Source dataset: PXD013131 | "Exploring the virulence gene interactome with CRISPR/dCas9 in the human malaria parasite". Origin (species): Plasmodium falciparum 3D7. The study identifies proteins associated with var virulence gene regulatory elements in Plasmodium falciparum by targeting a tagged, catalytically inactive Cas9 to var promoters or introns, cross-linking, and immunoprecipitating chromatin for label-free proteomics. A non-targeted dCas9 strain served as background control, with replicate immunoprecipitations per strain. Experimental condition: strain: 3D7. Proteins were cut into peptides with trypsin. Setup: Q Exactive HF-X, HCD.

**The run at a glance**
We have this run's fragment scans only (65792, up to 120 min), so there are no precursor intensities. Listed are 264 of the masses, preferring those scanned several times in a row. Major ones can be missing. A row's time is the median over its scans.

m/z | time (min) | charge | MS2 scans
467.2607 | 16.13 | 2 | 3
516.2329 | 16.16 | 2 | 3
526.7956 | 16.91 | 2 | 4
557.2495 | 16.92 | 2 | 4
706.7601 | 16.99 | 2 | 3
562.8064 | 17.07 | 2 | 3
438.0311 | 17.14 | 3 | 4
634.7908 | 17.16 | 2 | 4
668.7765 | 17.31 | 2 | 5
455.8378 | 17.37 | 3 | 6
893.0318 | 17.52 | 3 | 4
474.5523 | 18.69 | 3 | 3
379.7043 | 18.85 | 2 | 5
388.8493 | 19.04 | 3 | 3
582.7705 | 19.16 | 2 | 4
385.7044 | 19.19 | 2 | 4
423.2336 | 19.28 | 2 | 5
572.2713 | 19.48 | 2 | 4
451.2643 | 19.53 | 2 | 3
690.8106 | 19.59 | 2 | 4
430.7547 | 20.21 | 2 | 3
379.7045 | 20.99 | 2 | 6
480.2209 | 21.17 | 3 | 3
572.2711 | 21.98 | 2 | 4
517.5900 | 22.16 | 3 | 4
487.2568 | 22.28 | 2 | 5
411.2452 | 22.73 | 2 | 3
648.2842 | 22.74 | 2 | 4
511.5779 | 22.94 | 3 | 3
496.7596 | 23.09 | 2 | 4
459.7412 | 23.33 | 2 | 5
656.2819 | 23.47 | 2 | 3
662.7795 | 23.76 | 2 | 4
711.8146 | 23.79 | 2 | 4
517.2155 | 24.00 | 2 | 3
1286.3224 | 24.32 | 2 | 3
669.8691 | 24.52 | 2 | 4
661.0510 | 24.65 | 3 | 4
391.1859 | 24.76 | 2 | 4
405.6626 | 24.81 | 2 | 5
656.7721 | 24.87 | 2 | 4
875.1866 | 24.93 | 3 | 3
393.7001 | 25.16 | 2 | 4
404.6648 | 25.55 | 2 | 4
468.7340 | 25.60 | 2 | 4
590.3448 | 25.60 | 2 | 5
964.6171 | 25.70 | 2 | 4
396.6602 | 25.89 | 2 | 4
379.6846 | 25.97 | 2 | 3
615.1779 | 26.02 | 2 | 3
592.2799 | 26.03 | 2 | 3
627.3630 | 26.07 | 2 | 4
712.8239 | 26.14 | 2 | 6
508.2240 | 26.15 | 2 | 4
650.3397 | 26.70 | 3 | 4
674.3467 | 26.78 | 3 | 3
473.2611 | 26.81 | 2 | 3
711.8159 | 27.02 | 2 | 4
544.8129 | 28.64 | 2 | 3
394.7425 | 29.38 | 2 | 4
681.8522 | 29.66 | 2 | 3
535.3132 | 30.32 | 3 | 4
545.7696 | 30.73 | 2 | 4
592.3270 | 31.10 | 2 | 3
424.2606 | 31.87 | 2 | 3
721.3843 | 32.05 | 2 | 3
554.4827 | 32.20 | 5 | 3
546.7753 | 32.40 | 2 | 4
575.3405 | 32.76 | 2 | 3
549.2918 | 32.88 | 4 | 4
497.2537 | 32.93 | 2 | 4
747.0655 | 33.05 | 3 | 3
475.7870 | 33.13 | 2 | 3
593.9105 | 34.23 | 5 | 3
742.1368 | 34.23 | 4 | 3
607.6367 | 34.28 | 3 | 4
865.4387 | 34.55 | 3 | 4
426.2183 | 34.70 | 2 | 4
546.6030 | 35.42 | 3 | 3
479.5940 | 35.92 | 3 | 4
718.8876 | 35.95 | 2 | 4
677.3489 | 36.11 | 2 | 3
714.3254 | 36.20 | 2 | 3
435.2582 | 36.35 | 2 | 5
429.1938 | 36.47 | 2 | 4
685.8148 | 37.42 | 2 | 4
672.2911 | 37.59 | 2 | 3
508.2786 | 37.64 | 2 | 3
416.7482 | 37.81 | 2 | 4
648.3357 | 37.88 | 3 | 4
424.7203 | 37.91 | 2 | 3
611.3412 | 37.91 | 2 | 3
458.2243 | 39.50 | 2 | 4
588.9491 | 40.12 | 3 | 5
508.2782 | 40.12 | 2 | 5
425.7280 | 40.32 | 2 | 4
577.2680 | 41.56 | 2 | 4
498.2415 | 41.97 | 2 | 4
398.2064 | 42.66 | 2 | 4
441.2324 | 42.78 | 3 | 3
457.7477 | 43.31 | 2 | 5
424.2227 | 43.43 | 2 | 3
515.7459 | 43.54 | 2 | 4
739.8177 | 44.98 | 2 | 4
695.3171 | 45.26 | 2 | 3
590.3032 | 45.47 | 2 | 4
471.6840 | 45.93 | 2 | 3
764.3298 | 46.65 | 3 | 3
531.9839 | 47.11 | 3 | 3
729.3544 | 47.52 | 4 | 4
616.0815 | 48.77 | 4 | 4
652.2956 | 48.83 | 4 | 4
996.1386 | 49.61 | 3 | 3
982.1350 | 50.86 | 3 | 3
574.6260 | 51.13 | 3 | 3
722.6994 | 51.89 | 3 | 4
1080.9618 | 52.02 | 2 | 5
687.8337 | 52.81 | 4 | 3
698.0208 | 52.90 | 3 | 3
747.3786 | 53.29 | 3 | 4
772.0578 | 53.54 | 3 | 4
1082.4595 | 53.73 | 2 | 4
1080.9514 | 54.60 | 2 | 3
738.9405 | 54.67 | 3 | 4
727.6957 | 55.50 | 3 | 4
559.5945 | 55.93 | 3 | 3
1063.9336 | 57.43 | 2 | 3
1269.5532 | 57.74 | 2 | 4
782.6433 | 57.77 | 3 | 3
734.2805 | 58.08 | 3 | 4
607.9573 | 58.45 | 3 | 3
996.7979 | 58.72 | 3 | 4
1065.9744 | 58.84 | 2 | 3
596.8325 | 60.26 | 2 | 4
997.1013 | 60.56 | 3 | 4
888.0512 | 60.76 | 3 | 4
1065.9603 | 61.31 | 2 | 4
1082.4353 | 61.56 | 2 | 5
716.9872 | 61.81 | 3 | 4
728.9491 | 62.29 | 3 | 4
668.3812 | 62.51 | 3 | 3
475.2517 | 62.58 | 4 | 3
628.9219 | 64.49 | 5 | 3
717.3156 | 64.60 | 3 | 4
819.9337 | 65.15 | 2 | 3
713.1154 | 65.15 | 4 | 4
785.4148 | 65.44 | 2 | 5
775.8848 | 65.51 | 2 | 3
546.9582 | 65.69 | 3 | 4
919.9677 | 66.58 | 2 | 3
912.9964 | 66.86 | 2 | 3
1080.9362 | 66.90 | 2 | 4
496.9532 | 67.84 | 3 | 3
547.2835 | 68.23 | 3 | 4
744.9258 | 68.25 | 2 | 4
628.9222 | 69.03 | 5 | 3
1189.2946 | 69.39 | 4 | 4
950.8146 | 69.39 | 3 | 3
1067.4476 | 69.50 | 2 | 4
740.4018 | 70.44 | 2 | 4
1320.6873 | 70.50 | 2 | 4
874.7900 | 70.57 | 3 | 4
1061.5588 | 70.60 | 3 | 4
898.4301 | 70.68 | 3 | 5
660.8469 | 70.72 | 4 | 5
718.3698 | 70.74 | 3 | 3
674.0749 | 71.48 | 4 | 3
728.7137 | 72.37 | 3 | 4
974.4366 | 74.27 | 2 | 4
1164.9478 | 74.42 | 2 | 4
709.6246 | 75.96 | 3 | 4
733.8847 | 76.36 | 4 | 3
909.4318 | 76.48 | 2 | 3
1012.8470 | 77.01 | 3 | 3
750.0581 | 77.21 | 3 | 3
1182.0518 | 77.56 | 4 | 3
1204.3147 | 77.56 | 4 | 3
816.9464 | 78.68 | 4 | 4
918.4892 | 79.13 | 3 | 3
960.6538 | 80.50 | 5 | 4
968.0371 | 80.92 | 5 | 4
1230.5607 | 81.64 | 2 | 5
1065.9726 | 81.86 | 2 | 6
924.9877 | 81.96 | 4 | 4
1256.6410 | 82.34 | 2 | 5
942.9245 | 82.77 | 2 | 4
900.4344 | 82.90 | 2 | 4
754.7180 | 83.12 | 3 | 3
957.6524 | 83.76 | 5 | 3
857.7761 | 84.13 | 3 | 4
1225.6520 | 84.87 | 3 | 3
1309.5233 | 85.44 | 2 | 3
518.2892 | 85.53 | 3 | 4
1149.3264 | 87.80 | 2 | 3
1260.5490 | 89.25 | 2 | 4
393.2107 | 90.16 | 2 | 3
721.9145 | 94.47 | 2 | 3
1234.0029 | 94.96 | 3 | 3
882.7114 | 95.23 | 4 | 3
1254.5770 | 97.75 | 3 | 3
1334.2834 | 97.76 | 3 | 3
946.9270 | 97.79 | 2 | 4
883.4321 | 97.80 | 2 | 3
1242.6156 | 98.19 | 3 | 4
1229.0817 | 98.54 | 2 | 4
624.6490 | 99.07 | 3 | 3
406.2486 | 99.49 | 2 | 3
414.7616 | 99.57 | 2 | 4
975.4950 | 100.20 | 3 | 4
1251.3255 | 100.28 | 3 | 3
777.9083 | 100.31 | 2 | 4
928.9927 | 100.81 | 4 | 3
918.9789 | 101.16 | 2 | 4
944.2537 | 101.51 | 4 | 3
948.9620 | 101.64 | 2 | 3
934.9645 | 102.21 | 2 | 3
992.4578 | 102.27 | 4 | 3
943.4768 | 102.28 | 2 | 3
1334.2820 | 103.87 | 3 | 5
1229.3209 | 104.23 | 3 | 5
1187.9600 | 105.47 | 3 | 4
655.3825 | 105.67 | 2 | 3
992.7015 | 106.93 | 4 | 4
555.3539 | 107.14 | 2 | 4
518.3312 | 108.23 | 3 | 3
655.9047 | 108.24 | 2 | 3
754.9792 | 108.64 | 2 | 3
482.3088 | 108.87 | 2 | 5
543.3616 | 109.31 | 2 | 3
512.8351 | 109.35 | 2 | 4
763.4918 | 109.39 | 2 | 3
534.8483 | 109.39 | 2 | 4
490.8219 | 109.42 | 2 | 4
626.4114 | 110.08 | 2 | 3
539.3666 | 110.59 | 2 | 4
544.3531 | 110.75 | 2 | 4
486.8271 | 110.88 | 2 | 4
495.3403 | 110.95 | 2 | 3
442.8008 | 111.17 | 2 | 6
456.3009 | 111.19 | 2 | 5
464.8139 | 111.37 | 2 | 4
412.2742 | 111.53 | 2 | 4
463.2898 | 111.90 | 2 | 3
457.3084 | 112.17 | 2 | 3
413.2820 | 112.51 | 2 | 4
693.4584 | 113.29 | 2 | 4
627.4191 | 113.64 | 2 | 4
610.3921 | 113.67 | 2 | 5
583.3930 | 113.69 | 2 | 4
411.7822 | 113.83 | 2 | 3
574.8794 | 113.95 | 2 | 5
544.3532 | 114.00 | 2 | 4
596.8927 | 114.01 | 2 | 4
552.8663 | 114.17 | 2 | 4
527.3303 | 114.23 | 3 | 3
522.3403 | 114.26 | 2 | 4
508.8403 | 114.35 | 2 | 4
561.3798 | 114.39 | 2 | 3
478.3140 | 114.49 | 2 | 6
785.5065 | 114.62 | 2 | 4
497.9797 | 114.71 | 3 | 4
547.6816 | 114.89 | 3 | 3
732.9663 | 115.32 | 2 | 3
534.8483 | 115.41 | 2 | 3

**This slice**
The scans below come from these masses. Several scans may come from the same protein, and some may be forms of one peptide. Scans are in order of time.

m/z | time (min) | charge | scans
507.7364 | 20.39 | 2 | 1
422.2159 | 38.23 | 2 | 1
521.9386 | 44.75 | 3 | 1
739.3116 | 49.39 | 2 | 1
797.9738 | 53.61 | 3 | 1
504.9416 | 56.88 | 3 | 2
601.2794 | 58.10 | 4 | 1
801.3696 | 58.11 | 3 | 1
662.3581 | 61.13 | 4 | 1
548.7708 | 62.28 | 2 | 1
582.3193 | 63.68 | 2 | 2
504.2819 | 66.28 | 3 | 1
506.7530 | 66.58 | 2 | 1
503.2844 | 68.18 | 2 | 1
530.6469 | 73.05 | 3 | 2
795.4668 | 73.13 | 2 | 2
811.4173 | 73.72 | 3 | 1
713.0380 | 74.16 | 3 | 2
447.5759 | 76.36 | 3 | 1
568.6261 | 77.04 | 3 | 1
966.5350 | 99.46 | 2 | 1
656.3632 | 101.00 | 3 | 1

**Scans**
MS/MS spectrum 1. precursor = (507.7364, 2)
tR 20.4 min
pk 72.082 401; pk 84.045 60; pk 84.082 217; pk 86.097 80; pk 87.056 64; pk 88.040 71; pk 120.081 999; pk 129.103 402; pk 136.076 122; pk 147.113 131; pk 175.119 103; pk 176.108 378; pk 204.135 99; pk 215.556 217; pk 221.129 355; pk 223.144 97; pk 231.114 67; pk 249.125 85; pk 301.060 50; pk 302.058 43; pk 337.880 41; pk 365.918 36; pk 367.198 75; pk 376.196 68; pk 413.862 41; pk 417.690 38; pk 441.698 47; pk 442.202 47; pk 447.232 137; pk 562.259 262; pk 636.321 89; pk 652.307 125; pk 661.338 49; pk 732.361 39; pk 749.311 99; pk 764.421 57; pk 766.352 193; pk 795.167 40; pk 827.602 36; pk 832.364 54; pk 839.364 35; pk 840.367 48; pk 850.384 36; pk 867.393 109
Proposed peptide: FTNGNNYGK - 99%
From: Calcium-dependent protein kinase 1 (CDPK1, P62344)
Peak identities:
120.081 → immonium F
129.103 → y1-H2O
221.129 → a2
84.082 → immonium K-NH3
766.352 → y7
147.113 → y1
652.307 → y6
136.076 → immonium Y
867.393 → y8
204.135 → y2
249.125 → b2
367.198 → y3
231.114 → b2-H2O
87.056 → immonium N

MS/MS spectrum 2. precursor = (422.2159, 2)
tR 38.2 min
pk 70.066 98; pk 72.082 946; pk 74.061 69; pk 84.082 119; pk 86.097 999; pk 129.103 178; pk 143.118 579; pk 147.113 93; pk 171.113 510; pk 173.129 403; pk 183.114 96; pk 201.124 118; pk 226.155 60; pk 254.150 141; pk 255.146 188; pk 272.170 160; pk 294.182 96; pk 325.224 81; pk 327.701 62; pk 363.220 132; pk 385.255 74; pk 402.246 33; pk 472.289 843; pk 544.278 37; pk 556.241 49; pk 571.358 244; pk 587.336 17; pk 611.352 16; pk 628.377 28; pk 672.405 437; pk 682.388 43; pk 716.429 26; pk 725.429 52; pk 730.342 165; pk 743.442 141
Proposed peptide: IGESYFK - 95%
From: Calcium-dependent protein kinase 1 (CDPK1, P62344)
Peak identities:
86.097 → immonium L/I
143.118 → a2
171.113 → b2
129.103 → y1-H2O
730.342 → y6
84.082 → immonium K-NH3
294.182 → y2
147.113 → y1
544.278 → y4

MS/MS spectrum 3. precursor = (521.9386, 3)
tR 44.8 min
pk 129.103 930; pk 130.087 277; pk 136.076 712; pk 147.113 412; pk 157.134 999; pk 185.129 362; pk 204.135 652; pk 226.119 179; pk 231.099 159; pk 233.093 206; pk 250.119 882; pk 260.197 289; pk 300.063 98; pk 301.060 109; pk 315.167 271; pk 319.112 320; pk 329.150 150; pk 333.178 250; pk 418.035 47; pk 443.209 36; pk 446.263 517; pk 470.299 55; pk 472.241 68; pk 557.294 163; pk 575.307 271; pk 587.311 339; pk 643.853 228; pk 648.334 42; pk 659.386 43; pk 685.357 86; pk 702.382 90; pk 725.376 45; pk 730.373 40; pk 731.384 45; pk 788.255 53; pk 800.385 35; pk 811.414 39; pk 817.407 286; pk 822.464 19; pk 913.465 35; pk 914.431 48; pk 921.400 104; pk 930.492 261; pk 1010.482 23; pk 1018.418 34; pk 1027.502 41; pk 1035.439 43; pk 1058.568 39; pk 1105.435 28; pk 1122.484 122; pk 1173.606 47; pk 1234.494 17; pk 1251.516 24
Proposed peptide: NYIDKLDQQGELK - 99%
From: Rhoptry-associated leucine zipper-like protein 1 (PF3D7_0722200, Q8IBN1)
Peak identities:
129.103 → y1-H2O
250.119 → a2
136.076 → immonium Y
446.263 → y4
147.113 → y1
587.311 → y10^2+
260.197 → y2
817.407 → y7
130.087 → y1-NH3
930.492 → y8
643.853 → y11^2+
557.294 → y5-NH3
702.382 → y6
685.357 → y6-NH3
472.241 → internal DKLD
470.299 → internal IDKL
1173.606 → y10
730.373 → b6-NH3
800.385 → y7-NH3
913.465 → y8-NH3

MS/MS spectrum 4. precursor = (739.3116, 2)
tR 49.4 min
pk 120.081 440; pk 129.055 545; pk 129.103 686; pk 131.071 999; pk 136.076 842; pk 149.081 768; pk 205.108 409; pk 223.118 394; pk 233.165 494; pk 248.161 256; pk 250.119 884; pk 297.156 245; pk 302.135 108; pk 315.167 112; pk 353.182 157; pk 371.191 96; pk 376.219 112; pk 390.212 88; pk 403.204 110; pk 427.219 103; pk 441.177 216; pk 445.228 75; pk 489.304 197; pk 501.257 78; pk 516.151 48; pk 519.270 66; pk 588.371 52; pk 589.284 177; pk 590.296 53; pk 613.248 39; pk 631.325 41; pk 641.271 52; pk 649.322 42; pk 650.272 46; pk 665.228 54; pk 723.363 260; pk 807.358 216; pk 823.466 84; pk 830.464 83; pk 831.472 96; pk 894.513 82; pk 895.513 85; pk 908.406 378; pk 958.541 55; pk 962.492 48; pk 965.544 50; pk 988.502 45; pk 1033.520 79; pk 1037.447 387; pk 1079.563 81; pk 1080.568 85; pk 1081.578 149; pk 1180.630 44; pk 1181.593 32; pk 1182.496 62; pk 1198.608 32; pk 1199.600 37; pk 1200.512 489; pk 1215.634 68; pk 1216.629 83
Proposed peptide: NYYETSMWNNR - 99%
From: DNA/RNA-binding protein ALBA2 (ALBA2, Q8IDN4)
Peak identities:
250.119 → a2
136.076 → immonium Y
1200.512 → y9
1037.447 → y8
908.406 → y7
441.177 → b3
807.358 → y6
589.284 → y4
403.204 → y3
1182.496 → y9-H2O

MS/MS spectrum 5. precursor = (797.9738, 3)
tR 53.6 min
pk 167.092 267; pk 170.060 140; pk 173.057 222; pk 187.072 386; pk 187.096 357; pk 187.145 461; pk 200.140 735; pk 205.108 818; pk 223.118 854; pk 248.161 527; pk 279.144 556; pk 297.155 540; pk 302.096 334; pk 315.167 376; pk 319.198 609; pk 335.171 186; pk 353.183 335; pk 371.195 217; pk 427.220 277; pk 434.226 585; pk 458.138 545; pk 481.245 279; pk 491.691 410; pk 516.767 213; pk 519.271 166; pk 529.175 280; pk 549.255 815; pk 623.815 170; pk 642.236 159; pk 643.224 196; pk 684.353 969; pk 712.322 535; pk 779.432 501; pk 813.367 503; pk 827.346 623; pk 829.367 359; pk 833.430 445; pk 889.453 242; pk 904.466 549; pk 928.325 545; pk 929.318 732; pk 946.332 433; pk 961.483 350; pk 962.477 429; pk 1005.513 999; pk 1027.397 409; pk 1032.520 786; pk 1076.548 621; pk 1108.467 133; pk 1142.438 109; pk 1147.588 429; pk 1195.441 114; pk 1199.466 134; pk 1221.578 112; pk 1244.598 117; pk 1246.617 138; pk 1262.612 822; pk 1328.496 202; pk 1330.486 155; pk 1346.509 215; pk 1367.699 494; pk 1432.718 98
Proposed peptide: unidentified

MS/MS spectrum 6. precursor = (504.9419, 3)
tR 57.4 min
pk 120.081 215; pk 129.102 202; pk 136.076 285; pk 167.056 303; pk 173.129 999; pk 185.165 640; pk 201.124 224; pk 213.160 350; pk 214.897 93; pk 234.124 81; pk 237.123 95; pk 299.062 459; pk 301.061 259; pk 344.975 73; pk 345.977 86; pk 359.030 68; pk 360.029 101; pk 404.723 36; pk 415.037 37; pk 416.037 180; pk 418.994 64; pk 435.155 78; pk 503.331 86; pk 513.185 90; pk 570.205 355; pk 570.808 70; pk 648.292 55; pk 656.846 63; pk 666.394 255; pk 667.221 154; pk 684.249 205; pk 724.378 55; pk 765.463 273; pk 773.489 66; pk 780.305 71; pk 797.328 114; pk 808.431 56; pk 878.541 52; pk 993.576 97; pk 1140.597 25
Proposed peptide: TVTAM(+15.99)DIVYSLKR - 99%
From: Histone H4 (PF3D7_1105000, Q8IIV2)
Peak identities:
173.129 → a2
136.076 → immonium Y
765.463 → y6
666.394 → y5
201.124 → b2
993.576 → y8
503.331 → y4
435.155 → internal TAM(+15.99)D
570.808 → y9^2+
656.846 → y11^2+
878.541 → y7

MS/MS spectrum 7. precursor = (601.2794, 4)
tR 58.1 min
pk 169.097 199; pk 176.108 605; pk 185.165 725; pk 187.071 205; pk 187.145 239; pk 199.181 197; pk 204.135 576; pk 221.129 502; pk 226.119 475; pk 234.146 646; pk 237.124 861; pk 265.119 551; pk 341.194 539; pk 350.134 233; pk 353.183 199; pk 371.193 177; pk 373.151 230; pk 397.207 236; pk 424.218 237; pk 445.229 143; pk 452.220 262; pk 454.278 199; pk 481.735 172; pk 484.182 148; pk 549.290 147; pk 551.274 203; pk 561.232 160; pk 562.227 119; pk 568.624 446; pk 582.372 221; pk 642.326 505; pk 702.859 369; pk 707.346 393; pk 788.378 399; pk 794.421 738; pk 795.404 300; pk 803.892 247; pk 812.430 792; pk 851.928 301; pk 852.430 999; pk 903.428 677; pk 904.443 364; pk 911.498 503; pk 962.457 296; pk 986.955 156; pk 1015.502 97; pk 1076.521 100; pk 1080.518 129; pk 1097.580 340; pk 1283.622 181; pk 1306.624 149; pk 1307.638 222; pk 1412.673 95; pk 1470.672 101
Proposed peptide: FTYADGATYEGEWVDDKIHGK - 99%
From: MORN repeat-containing protein 1 (PF3D7_1031200, Q8IJ93)
Peak identities:
812.430 → y7
794.421 → y7-H2O
204.135 → y2
341.194 → y3
642.326 → y11^2+
911.498 → y8
221.129 → a2
788.378 → y13^2+
1097.580 → y9
795.404 → y7-NH3
350.134 → internal YAD
373.151 → internal GEW
582.372 → y5
454.278 → y4
1283.622 → y11
986.955 → y18-H2O^2+
549.290 → y9^2+
1412.673 → y12

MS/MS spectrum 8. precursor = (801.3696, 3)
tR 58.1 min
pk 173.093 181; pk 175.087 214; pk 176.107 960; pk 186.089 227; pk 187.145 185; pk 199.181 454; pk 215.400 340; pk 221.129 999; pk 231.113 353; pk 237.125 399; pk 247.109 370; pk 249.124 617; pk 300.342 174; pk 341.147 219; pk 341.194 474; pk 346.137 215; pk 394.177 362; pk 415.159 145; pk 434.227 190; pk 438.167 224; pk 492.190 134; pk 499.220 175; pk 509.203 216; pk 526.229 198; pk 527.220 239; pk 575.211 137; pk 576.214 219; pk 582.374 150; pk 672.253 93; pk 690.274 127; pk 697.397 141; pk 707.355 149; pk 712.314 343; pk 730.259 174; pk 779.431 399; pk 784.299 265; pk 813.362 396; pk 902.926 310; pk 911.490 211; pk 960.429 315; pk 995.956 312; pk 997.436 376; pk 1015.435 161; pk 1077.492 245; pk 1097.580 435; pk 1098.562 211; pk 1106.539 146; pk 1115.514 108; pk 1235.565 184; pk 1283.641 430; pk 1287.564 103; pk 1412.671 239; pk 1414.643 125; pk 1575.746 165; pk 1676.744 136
The same neutral mass as scan 7, in a different charge state and at about the same time. Shared peaks include scan 7's y3, y5, y8, y9, y11 and y12.
Proposed peptide: FTYADGATYEGEWVDDKIHGK - 99%
From: MORN repeat-containing protein 1 (PF3D7_1031200, Q8IJ93)
Peak identities:
221.129 → a2
249.124 → b2
341.194 → y3
1097.580 → y9
1283.641 → y11
394.177 → b3-H2O
231.113 → b2-H2O
960.429 → y17^2+
995.956 → y18^2+
902.926 → y16^2+
1077.492 → y19^2+
1412.671 → y12
911.490 → y8
1575.746 → y13
582.374 → y5
697.397 → y6

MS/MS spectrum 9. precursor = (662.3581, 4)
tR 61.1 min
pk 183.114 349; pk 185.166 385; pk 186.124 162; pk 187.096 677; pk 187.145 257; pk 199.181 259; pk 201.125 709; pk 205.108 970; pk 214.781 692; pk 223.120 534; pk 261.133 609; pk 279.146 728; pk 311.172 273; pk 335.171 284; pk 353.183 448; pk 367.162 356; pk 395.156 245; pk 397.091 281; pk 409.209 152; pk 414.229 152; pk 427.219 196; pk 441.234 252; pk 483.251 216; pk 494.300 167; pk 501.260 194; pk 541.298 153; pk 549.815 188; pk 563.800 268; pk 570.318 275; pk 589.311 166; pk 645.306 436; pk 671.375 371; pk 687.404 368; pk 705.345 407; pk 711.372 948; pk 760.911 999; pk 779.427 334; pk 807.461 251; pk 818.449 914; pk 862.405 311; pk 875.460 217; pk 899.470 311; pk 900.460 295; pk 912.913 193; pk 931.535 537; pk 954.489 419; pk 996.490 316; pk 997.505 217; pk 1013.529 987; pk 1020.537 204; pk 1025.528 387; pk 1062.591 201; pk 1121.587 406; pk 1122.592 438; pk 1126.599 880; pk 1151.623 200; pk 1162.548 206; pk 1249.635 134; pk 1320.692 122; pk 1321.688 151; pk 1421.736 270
Proposed peptide: LKDNVTLDNIVTAQTQNFNKEIK - 90%
From: Importin-7, putative (PF3D7_0706000, C0H4L1)
Peak identities:
760.911 → y13^2+
1013.529 → b9
711.372 → y12^2+
1126.599 → b10
1122.592 → y9 iso1
1121.587 → y9
671.375 → b6
996.490 → b9-NH3
899.470 → b8
570.318 → b5
1421.736 → y12
563.800 → b10^2+
441.234 → b8-H2O^2+
875.460 → y7-NH3
1020.537 → y8
1321.688 → y11 iso1
1249.635 → y10
1320.692 → y11

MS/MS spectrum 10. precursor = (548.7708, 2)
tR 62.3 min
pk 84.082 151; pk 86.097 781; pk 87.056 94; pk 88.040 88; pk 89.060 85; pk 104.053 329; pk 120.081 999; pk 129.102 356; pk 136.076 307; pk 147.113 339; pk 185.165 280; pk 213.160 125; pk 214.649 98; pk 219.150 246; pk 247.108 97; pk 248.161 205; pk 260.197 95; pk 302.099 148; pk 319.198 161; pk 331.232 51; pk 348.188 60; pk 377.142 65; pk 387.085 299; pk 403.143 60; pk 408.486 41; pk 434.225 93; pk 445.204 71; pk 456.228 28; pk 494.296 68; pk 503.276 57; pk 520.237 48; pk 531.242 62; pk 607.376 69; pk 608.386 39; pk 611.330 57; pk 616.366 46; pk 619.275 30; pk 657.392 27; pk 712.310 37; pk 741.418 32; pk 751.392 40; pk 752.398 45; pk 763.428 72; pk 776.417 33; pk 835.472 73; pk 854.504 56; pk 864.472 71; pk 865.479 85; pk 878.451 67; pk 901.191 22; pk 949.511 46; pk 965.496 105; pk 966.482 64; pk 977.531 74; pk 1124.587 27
Proposed peptide: MSDFLNELK - 99%
From: Uncharacterized protein (PF3D7_1319400, A0A5K1K826)
Peak identities:
120.081 → immonium F
86.097 → immonium L/I
129.102 → y1-H2O
147.113 → y1
104.053 → immonium M
84.082 → immonium K-NH3
965.496 → y8
260.197 → y2
87.056 → immonium N
88.040 → immonium D
763.428 → y6
878.451 → y7
503.276 → y4
616.366 → y5

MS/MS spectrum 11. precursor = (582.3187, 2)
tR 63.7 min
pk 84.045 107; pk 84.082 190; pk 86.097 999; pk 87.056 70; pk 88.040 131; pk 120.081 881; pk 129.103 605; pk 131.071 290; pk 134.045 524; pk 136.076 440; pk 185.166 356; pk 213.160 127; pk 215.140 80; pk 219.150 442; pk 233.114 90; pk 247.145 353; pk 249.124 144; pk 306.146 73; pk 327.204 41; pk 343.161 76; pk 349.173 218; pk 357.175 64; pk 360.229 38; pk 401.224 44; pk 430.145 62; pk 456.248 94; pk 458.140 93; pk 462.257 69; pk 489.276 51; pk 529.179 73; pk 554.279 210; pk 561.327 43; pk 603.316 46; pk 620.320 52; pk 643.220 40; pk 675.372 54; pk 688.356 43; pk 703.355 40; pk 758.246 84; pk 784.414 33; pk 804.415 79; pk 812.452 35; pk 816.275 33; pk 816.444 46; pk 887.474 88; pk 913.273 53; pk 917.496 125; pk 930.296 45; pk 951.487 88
Proposed peptide: VFLENVIKDS - 99%
From: Histone H4 (PF3D7_1105000, Q8IIV2)
Peak identities:
86.097 → immonium L/I
120.081 → immonium F
219.150 → a2
185.166 → internal VI-CO
247.145 → b2
349.173 → y3
84.082 → immonium K-NH3
88.040 → y1-H2O
213.160 → internal VI
917.496 → y8
84.045 → immonium E-H2O
456.248 → internal LENV
804.415 → y7
343.161 → internal ENV
87.056 → immonium N
462.257 → y4
675.372 → y6
489.276 → b4
603.316 → b5
561.327 → y5
327.204 → internal NVI
360.229 → b3

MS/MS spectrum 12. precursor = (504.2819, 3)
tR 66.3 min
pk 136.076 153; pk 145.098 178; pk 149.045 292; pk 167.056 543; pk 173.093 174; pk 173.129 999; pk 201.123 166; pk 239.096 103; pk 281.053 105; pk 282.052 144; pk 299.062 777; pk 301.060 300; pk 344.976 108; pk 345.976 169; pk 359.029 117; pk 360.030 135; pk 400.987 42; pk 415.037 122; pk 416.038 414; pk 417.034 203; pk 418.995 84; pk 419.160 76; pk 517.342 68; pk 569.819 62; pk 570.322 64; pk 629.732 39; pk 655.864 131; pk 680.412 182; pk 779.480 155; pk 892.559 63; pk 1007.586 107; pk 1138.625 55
Against scan 6, this peptide measures about 1.98 Da lighter. Recurring here: that scan's b2. Shifted by that mass, divided by the ion's charge: that scan's y9^2+ to 569.819, y11^2+ to 655.864.
Proposed peptide: TVTAMDIVYSLK(+14.02)R - 75%; TVTAMDIVYSLKR(+14.02) - 10%; something unlisted - 15%
Localization is not certain.
From: Histone H4 (PF3D7_1105000, Q8IIV2)
Peak identities for the leading candidate:
173.129 → a2
680.412 → y5
201.123 → b2
779.480 → y6
136.076 → immonium Y
655.864 → y11^2+
1007.586 → y8
419.160 → internal TAMD
517.342 → y4
570.322 → y9^2+ iso1
892.559 → y7
569.819 → y9^2+
1138.625 → y9

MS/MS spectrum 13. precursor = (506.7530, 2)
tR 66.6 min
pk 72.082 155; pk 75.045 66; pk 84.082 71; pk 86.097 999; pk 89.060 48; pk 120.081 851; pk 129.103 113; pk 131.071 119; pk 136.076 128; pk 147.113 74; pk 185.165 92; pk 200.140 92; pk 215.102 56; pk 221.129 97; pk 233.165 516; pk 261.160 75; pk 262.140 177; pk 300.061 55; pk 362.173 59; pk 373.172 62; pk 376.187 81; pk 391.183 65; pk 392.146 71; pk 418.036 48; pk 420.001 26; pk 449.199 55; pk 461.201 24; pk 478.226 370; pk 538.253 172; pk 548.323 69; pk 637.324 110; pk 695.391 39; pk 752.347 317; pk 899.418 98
Proposed peptide: LFDVFEDK - 99%
From: Calcium-dependent protein kinase 1 (CDPK1, P62344)
Peak identities:
86.097 → immonium L/I
120.081 → immonium F
233.165 → a2
752.347 → y6
262.140 → y2
538.253 → y4
72.082 → immonium V
129.103 → y1-H2O
637.324 → y5
899.418 → y7
376.187 → b3
261.160 → b2
147.113 → y1
392.146 → internal FED
84.082 → immonium K-NH3
391.183 → y3
373.172 → y3-H2O
362.173 → internal FDV
215.102 → internal DV

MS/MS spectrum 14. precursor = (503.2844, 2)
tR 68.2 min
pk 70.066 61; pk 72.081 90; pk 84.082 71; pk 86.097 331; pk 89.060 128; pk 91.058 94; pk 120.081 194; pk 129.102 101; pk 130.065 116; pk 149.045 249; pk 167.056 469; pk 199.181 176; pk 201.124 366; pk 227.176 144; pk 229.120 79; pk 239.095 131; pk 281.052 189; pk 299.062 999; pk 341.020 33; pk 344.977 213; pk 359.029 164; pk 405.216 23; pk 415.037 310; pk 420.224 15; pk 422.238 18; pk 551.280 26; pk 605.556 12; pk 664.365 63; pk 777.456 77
Proposed peptide: DILLEQFK - 99%
From: Uncharacterized protein (PF3D7_1319400, A0A5K1K826)
Peak identities:
201.124 → a2
86.097 → immonium L/I
120.081 → immonium F
129.102 → y1-H2O
229.120 → b2
777.456 → y6
84.082 → immonium K-NH3
664.365 → y5
551.280 → y4
405.216 → y3-NH3
422.238 → y3

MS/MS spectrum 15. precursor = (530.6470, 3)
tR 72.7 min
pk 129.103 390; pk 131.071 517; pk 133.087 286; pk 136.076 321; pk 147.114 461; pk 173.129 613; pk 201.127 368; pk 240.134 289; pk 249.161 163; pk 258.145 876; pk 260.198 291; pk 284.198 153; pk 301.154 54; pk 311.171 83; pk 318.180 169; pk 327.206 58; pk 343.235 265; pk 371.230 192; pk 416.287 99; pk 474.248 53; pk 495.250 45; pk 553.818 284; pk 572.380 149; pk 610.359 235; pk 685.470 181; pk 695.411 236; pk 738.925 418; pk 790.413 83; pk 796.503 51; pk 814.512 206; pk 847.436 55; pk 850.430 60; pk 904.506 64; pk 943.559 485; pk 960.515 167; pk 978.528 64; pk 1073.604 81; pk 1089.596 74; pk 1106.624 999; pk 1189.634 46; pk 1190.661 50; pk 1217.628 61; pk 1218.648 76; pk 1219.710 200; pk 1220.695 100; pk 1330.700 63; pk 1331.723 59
Proposed peptide: ISGLIYEEIRGVLK - 99%
From: Histone H4 (PF3D7_1105000, Q8IIV2)
Peak identities:
1106.624 → y9
258.145 → b3
173.129 → a2
943.559 → y8
147.114 → y1
738.925 → y13^2+
129.103 → y1-H2O
201.127 → b2
136.076 → immonium Y
260.198 → y2
240.134 → b3-H2O
553.818 → y9^2+
343.235 → y6^2+
695.411 → y12^2+
610.359 → y10^2+
814.512 → y7
1219.710 → y10
371.230 → b4
685.470 → y6
284.198 → internal GLI
572.380 → y5
416.287 → y4
1089.596 → y9-NH3
796.503 → y7-H2O

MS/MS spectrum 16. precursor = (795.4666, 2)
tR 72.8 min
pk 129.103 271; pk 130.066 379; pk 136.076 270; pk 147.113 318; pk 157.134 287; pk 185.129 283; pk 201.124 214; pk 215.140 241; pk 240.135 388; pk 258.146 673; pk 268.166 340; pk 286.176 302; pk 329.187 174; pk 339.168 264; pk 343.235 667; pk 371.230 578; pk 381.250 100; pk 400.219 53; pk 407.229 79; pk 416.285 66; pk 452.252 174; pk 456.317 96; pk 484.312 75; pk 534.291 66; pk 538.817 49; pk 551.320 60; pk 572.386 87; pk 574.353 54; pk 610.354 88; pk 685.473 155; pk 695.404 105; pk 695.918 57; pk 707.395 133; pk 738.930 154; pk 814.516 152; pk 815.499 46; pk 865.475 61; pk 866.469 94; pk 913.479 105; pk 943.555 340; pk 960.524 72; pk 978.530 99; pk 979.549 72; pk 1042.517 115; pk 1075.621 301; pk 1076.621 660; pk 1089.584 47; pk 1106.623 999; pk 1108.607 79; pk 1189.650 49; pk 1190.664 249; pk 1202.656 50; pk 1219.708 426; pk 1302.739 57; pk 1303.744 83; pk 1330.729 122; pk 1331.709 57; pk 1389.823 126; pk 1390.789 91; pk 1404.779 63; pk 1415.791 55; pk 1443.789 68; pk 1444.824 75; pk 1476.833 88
The same neutral mass as scan 15, at another charge and at about the same time. Shared peaks include scan 15's y6, y7, y8, y9, y10, y10^2+, y12^2+ and y13^2+.
Proposed peptide: ISGLIYEEIRGVLK - 99%
From: Histone H4 (PF3D7_1105000, Q8IIV2)
Peak identities:
1106.623 → y9
258.146 → b3
343.235 → a4
371.230 → b4
1219.708 → y10
240.135 → b3-H2O
943.555 → y8
147.113 → y1
129.103 → y1-H2O
136.076 → immonium Y
201.124 → b2
685.473 → y6
738.930 → y13^2+
814.516 → y7
1389.823 → y12
1330.729 → b12
695.404 → y12^2+
456.317 → a5
610.354 → y10^2+
1476.833 → y13
572.386 → y5
1303.744 → a12 iso1
484.312 → b5
416.285 → y4
1302.739 → a12
1202.656 → y10-NH3
1089.584 → y9-NH3

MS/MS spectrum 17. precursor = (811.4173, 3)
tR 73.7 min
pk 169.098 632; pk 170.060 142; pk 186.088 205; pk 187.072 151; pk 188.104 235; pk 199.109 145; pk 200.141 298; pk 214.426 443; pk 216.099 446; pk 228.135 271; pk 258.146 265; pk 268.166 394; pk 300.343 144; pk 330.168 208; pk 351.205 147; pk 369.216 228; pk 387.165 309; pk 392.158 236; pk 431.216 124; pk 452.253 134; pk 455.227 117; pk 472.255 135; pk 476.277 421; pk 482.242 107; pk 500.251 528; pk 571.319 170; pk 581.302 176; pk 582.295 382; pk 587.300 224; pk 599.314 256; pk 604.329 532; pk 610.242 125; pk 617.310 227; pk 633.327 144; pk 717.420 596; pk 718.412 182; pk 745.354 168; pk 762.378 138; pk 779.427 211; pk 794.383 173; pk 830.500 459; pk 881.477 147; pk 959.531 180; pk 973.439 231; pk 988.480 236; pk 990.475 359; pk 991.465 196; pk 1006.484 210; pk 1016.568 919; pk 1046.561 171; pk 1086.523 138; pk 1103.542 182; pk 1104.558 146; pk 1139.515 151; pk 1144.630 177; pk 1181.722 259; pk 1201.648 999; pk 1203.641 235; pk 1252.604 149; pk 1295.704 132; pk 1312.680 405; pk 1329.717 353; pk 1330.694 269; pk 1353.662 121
Proposed peptide: NTGNIVYNNIQGQGELLQSIEK - 99%
From: Rhoptry-associated leucine zipper-like protein 1 (PF3D7_0722200, Q8IBN1)
Peak identities:
1201.648 → y11
1016.568 → y9
717.420 → y6
604.329 → y5
500.251 → b5
830.500 → y7
216.099 → b2
476.277 → y4
1312.680 → y12-NH3
582.295 → b6-NH3
990.475 → b9
1329.717 → y12
387.165 → b4
200.141 → internal NI-CO
228.135 → internal NI
258.146 → y2-H2O
599.314 → b6
392.158 → internal YNN
188.104 → a2
973.439 → b9-NH3
587.300 → y5-NH3
330.168 → internal SIE
186.088 → internal QG
1103.542 → b10
959.531 → y8
1144.630 → y10
581.302 → b6-H2O
571.319 → a6
745.354 → b7-NH3
187.072 → internal GE
1086.523 → b10-NH3
762.378 → b7
472.255 → a5
482.242 → b5-H2O

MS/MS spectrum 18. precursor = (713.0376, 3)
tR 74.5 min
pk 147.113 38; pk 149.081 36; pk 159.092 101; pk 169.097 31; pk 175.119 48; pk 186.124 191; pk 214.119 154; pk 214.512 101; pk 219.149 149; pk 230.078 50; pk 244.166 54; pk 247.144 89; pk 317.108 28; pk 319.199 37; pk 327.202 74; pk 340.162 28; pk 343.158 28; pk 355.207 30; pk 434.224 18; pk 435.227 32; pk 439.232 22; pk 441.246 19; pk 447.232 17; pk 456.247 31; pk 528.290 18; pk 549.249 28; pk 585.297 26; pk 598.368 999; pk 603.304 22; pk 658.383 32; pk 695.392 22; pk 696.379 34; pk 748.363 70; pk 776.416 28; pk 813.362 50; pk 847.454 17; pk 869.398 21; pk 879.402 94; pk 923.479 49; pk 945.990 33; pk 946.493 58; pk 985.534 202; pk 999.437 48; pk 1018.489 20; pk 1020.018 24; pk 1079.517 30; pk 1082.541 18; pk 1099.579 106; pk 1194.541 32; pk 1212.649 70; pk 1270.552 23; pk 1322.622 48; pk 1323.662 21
Compared with scan 11, the neutral mass is about 973.47 Da heavier. Recurring here: that scan's b2 and b5. Shifted by that mass: scan 11's y3 to 1322.622 (y11 here).
Proposed peptide: VFLENVIKDSIMYTEHAK - 99%
From: Histone H4 (PF3D7_1105000, Q8IIV2)
Peak identities:
219.149 → a2
879.402 → y7
247.144 → b2
748.363 → y6
946.493 → y16^2+ iso1
1322.622 → y11
147.113 → y1
945.990 → y16^2+
1194.541 → y10
1079.517 → y9
355.207 → y3
585.297 → y5
603.304 → b5
Likely interfering peptide: NVLNPTEALDALR, 2+, precursor 713.39. Ions: y1 175.119, b2 214.119, b3 327.202, b4 441.246, y6 658.383, y9 985.534, y10 1099.579, y11 1212.649

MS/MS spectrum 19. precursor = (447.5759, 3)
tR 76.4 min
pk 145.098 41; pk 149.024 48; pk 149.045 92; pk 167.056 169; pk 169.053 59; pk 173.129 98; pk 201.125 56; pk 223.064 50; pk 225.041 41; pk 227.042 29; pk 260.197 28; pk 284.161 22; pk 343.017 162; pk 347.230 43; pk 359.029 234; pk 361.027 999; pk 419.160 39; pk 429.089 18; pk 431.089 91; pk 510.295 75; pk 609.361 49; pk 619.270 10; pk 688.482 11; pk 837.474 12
Proposed peptide: TVTAMDIVYSLK - 99%
From: Histone H4 (PF3D7_1105000, Q8IIV2)
Peak identities:
173.129 → a2
510.295 → y4
201.125 → b2
609.361 → y5
347.230 → y3
260.197 → y2
284.161 → b3-H2O
837.474 → y7
619.270 → b6

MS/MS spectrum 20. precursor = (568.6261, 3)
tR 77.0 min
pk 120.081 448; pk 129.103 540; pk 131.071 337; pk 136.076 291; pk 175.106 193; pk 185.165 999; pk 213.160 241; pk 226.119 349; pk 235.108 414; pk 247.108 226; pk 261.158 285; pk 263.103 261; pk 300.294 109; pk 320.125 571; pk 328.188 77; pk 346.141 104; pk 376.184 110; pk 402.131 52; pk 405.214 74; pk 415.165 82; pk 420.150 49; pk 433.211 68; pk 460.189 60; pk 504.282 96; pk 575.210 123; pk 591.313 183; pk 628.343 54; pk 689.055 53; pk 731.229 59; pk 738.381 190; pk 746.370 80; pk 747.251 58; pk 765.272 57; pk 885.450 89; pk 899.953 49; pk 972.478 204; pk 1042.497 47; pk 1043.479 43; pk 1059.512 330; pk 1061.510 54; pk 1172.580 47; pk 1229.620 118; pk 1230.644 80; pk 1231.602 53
Proposed peptide: IVDFGLSSFFSKDNK - 99%
From: Calcium-dependent protein kinase 1 (CDPK1, P62344)
Peak identities:
185.165 → a2
320.125 → internal DFG
129.103 → y1-H2O
120.081 → immonium F
235.108 → internal SF
1059.512 → y9
261.158 → y2
263.103 → internal DF
213.160 → b2
972.478 → y8
738.381 → y6
591.313 → y5
1229.620 → y11
376.184 → y3
504.282 → y4
885.450 → y7
746.370 → y13^2+
328.188 → b3
405.214 → internal FGLS
433.211 → internal DFGL
1042.497 → y9-NH3

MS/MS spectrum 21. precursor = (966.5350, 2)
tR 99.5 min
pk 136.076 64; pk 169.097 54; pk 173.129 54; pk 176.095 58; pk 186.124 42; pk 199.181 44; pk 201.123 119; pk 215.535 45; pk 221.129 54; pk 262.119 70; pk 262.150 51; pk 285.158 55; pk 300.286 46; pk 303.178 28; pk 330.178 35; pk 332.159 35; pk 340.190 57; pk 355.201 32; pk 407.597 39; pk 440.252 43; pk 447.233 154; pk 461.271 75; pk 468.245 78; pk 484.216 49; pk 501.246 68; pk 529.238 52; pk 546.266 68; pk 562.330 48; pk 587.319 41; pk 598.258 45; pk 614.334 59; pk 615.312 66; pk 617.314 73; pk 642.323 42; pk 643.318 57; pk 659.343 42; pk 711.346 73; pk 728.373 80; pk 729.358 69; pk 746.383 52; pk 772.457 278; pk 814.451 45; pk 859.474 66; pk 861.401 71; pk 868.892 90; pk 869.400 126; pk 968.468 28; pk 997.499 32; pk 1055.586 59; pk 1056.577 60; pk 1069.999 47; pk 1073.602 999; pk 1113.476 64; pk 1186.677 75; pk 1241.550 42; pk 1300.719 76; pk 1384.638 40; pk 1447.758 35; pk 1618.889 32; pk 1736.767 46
Proposed peptide: LSIGNFNIPGFPLTSLNK - 90%
From: Zinc finger protein, putative (PF3D7_0517900, C0H4E5)
Peak identities:
1073.602 → y10
772.457 → y7
201.123 → b2
728.373 → b7-H2O
468.245 → b5-NH3
1300.719 → y12
1186.677 → y11
461.271 → y4
262.119 → internal NF
729.358 → b7-NH3
859.474 → b8
615.312 → b6-NH3
1056.577 → y10-NH3
1055.586 → y10-H2O
614.334 → b6-H2O
285.158 → internal IGN
173.129 → a2
746.383 → b7
562.330 → y5
1618.889 → y15

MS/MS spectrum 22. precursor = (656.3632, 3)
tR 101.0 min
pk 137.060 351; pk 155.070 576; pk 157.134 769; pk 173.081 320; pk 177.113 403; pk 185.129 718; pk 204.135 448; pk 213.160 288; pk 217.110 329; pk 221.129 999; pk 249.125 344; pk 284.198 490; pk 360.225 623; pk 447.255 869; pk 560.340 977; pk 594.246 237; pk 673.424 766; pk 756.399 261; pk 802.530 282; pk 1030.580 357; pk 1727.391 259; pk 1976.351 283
Proposed peptide: AIVLFETYDEIILSGVGK - 90%
From: DNA/RNA-binding protein ALBA2 (ALBA2, Q8IDN4)
Peak identities:
560.340 → y6
447.255 → y5
157.134 → a2
673.424 → y7
185.129 → b2
360.225 → y4
284.198 → b3
204.135 → y2
1030.580 → y10
213.160 → internal IV

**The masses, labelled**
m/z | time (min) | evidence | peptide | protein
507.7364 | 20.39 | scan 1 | FTNGNNYGK | CDPK1
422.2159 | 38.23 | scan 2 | IGESYFK | CDPK1
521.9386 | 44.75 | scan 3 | NYIDKLDQQGELK | Rhoptry-associated leucine zipper-like protein 1 (Q8IBN1)
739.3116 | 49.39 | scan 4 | NYYETSMWNNR | ALBA2
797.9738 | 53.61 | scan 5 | unknown | -
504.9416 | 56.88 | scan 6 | TVTAM(+15.99)DIVYSLKR | Histone H4 (Q8IIV2)
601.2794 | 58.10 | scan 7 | FTYADGATYEGEWVDDKIHGK | MORN repeat-containing protein 1 (Q8IJ93)
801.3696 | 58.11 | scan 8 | FTYADGATYEGEWVDDKIHGK | MORN repeat-containing protein 1 (Q8IJ93)
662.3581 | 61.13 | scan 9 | LKDNVTLDNIVTAQTQNFNKEIK | Importin-7, putative (C0H4L1)
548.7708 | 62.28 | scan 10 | MSDFLNELK | Uncharacterized protein (A0A5K1K826)
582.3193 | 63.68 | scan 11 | VFLENVIKDS | Histone H4 (Q8IIV2)
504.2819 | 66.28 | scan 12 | TVTAMDIVYSLK(+14.02)R (site uncertain) | Histone H4 (Q8IIV2)
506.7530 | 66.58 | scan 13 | LFDVFEDK | CDPK1
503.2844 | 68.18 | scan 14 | DILLEQFK | Uncharacterized protein (A0A5K1K826)
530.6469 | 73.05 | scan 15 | ISGLIYEEIRGVLK | Histone H4 (Q8IIV2)
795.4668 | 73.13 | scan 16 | ISGLIYEEIRGVLK | Histone H4 (Q8IIV2)
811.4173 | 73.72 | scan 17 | NTGNIVYNNIQGQGELLQSIEK | Rhoptry-associated leucine zipper-like protein 1 (Q8IBN1)
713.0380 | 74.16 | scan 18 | VFLENVIKDSIMYTEHAK | Histone H4 (Q8IIV2)
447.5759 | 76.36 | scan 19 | TVTAMDIVYSLK | Histone H4 (Q8IIV2)
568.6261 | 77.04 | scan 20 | IVDFGLSSFFSKDNK | CDPK1
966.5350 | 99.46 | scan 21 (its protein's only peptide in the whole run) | LSIGNFNIPGFPLTSLNK | Zinc finger protein, putative (C0H4E5) (rests on one peptide)
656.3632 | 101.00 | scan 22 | AIVLFETYDEIILSGVGK | ALBA2

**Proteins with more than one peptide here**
- Scans 1, 2, 13 and 20: 4 peptides of Calcium-dependent protein kinase 1 (CDPK1, P62344). These scans cover residues 19-27, 52-58, 131-138 and 210-224 of its 524 residues.
- Scans 3 and 17: 2 peptides of Rhoptry-associated leucine zipper-like protein 1 (PF3D7_0722200, Q8IBN1). These scans cover residues 367-379 and 588-609 of its 749 residues.
- Scans 4 and 22: 2 peptides of DNA/RNA-binding protein ALBA2 (ALBA2, Q8IDN4). These scans cover residues 30-47 and 195-205 of its 211 residues.
- Scans 6, 11, 12, 15, 16, 18 and 19: 5 peptides of Histone H4 (PF3D7_1105000, Q8IIV2). These scans cover residues 47-78 and 81-93 of its 103 residues.
- Scans 10 and 14: 2 peptides of Uncharacterized protein (PF3D7_1319400, A0A5K1K826). These scans cover residues 534-542 and 953-960 of its 1070 residues.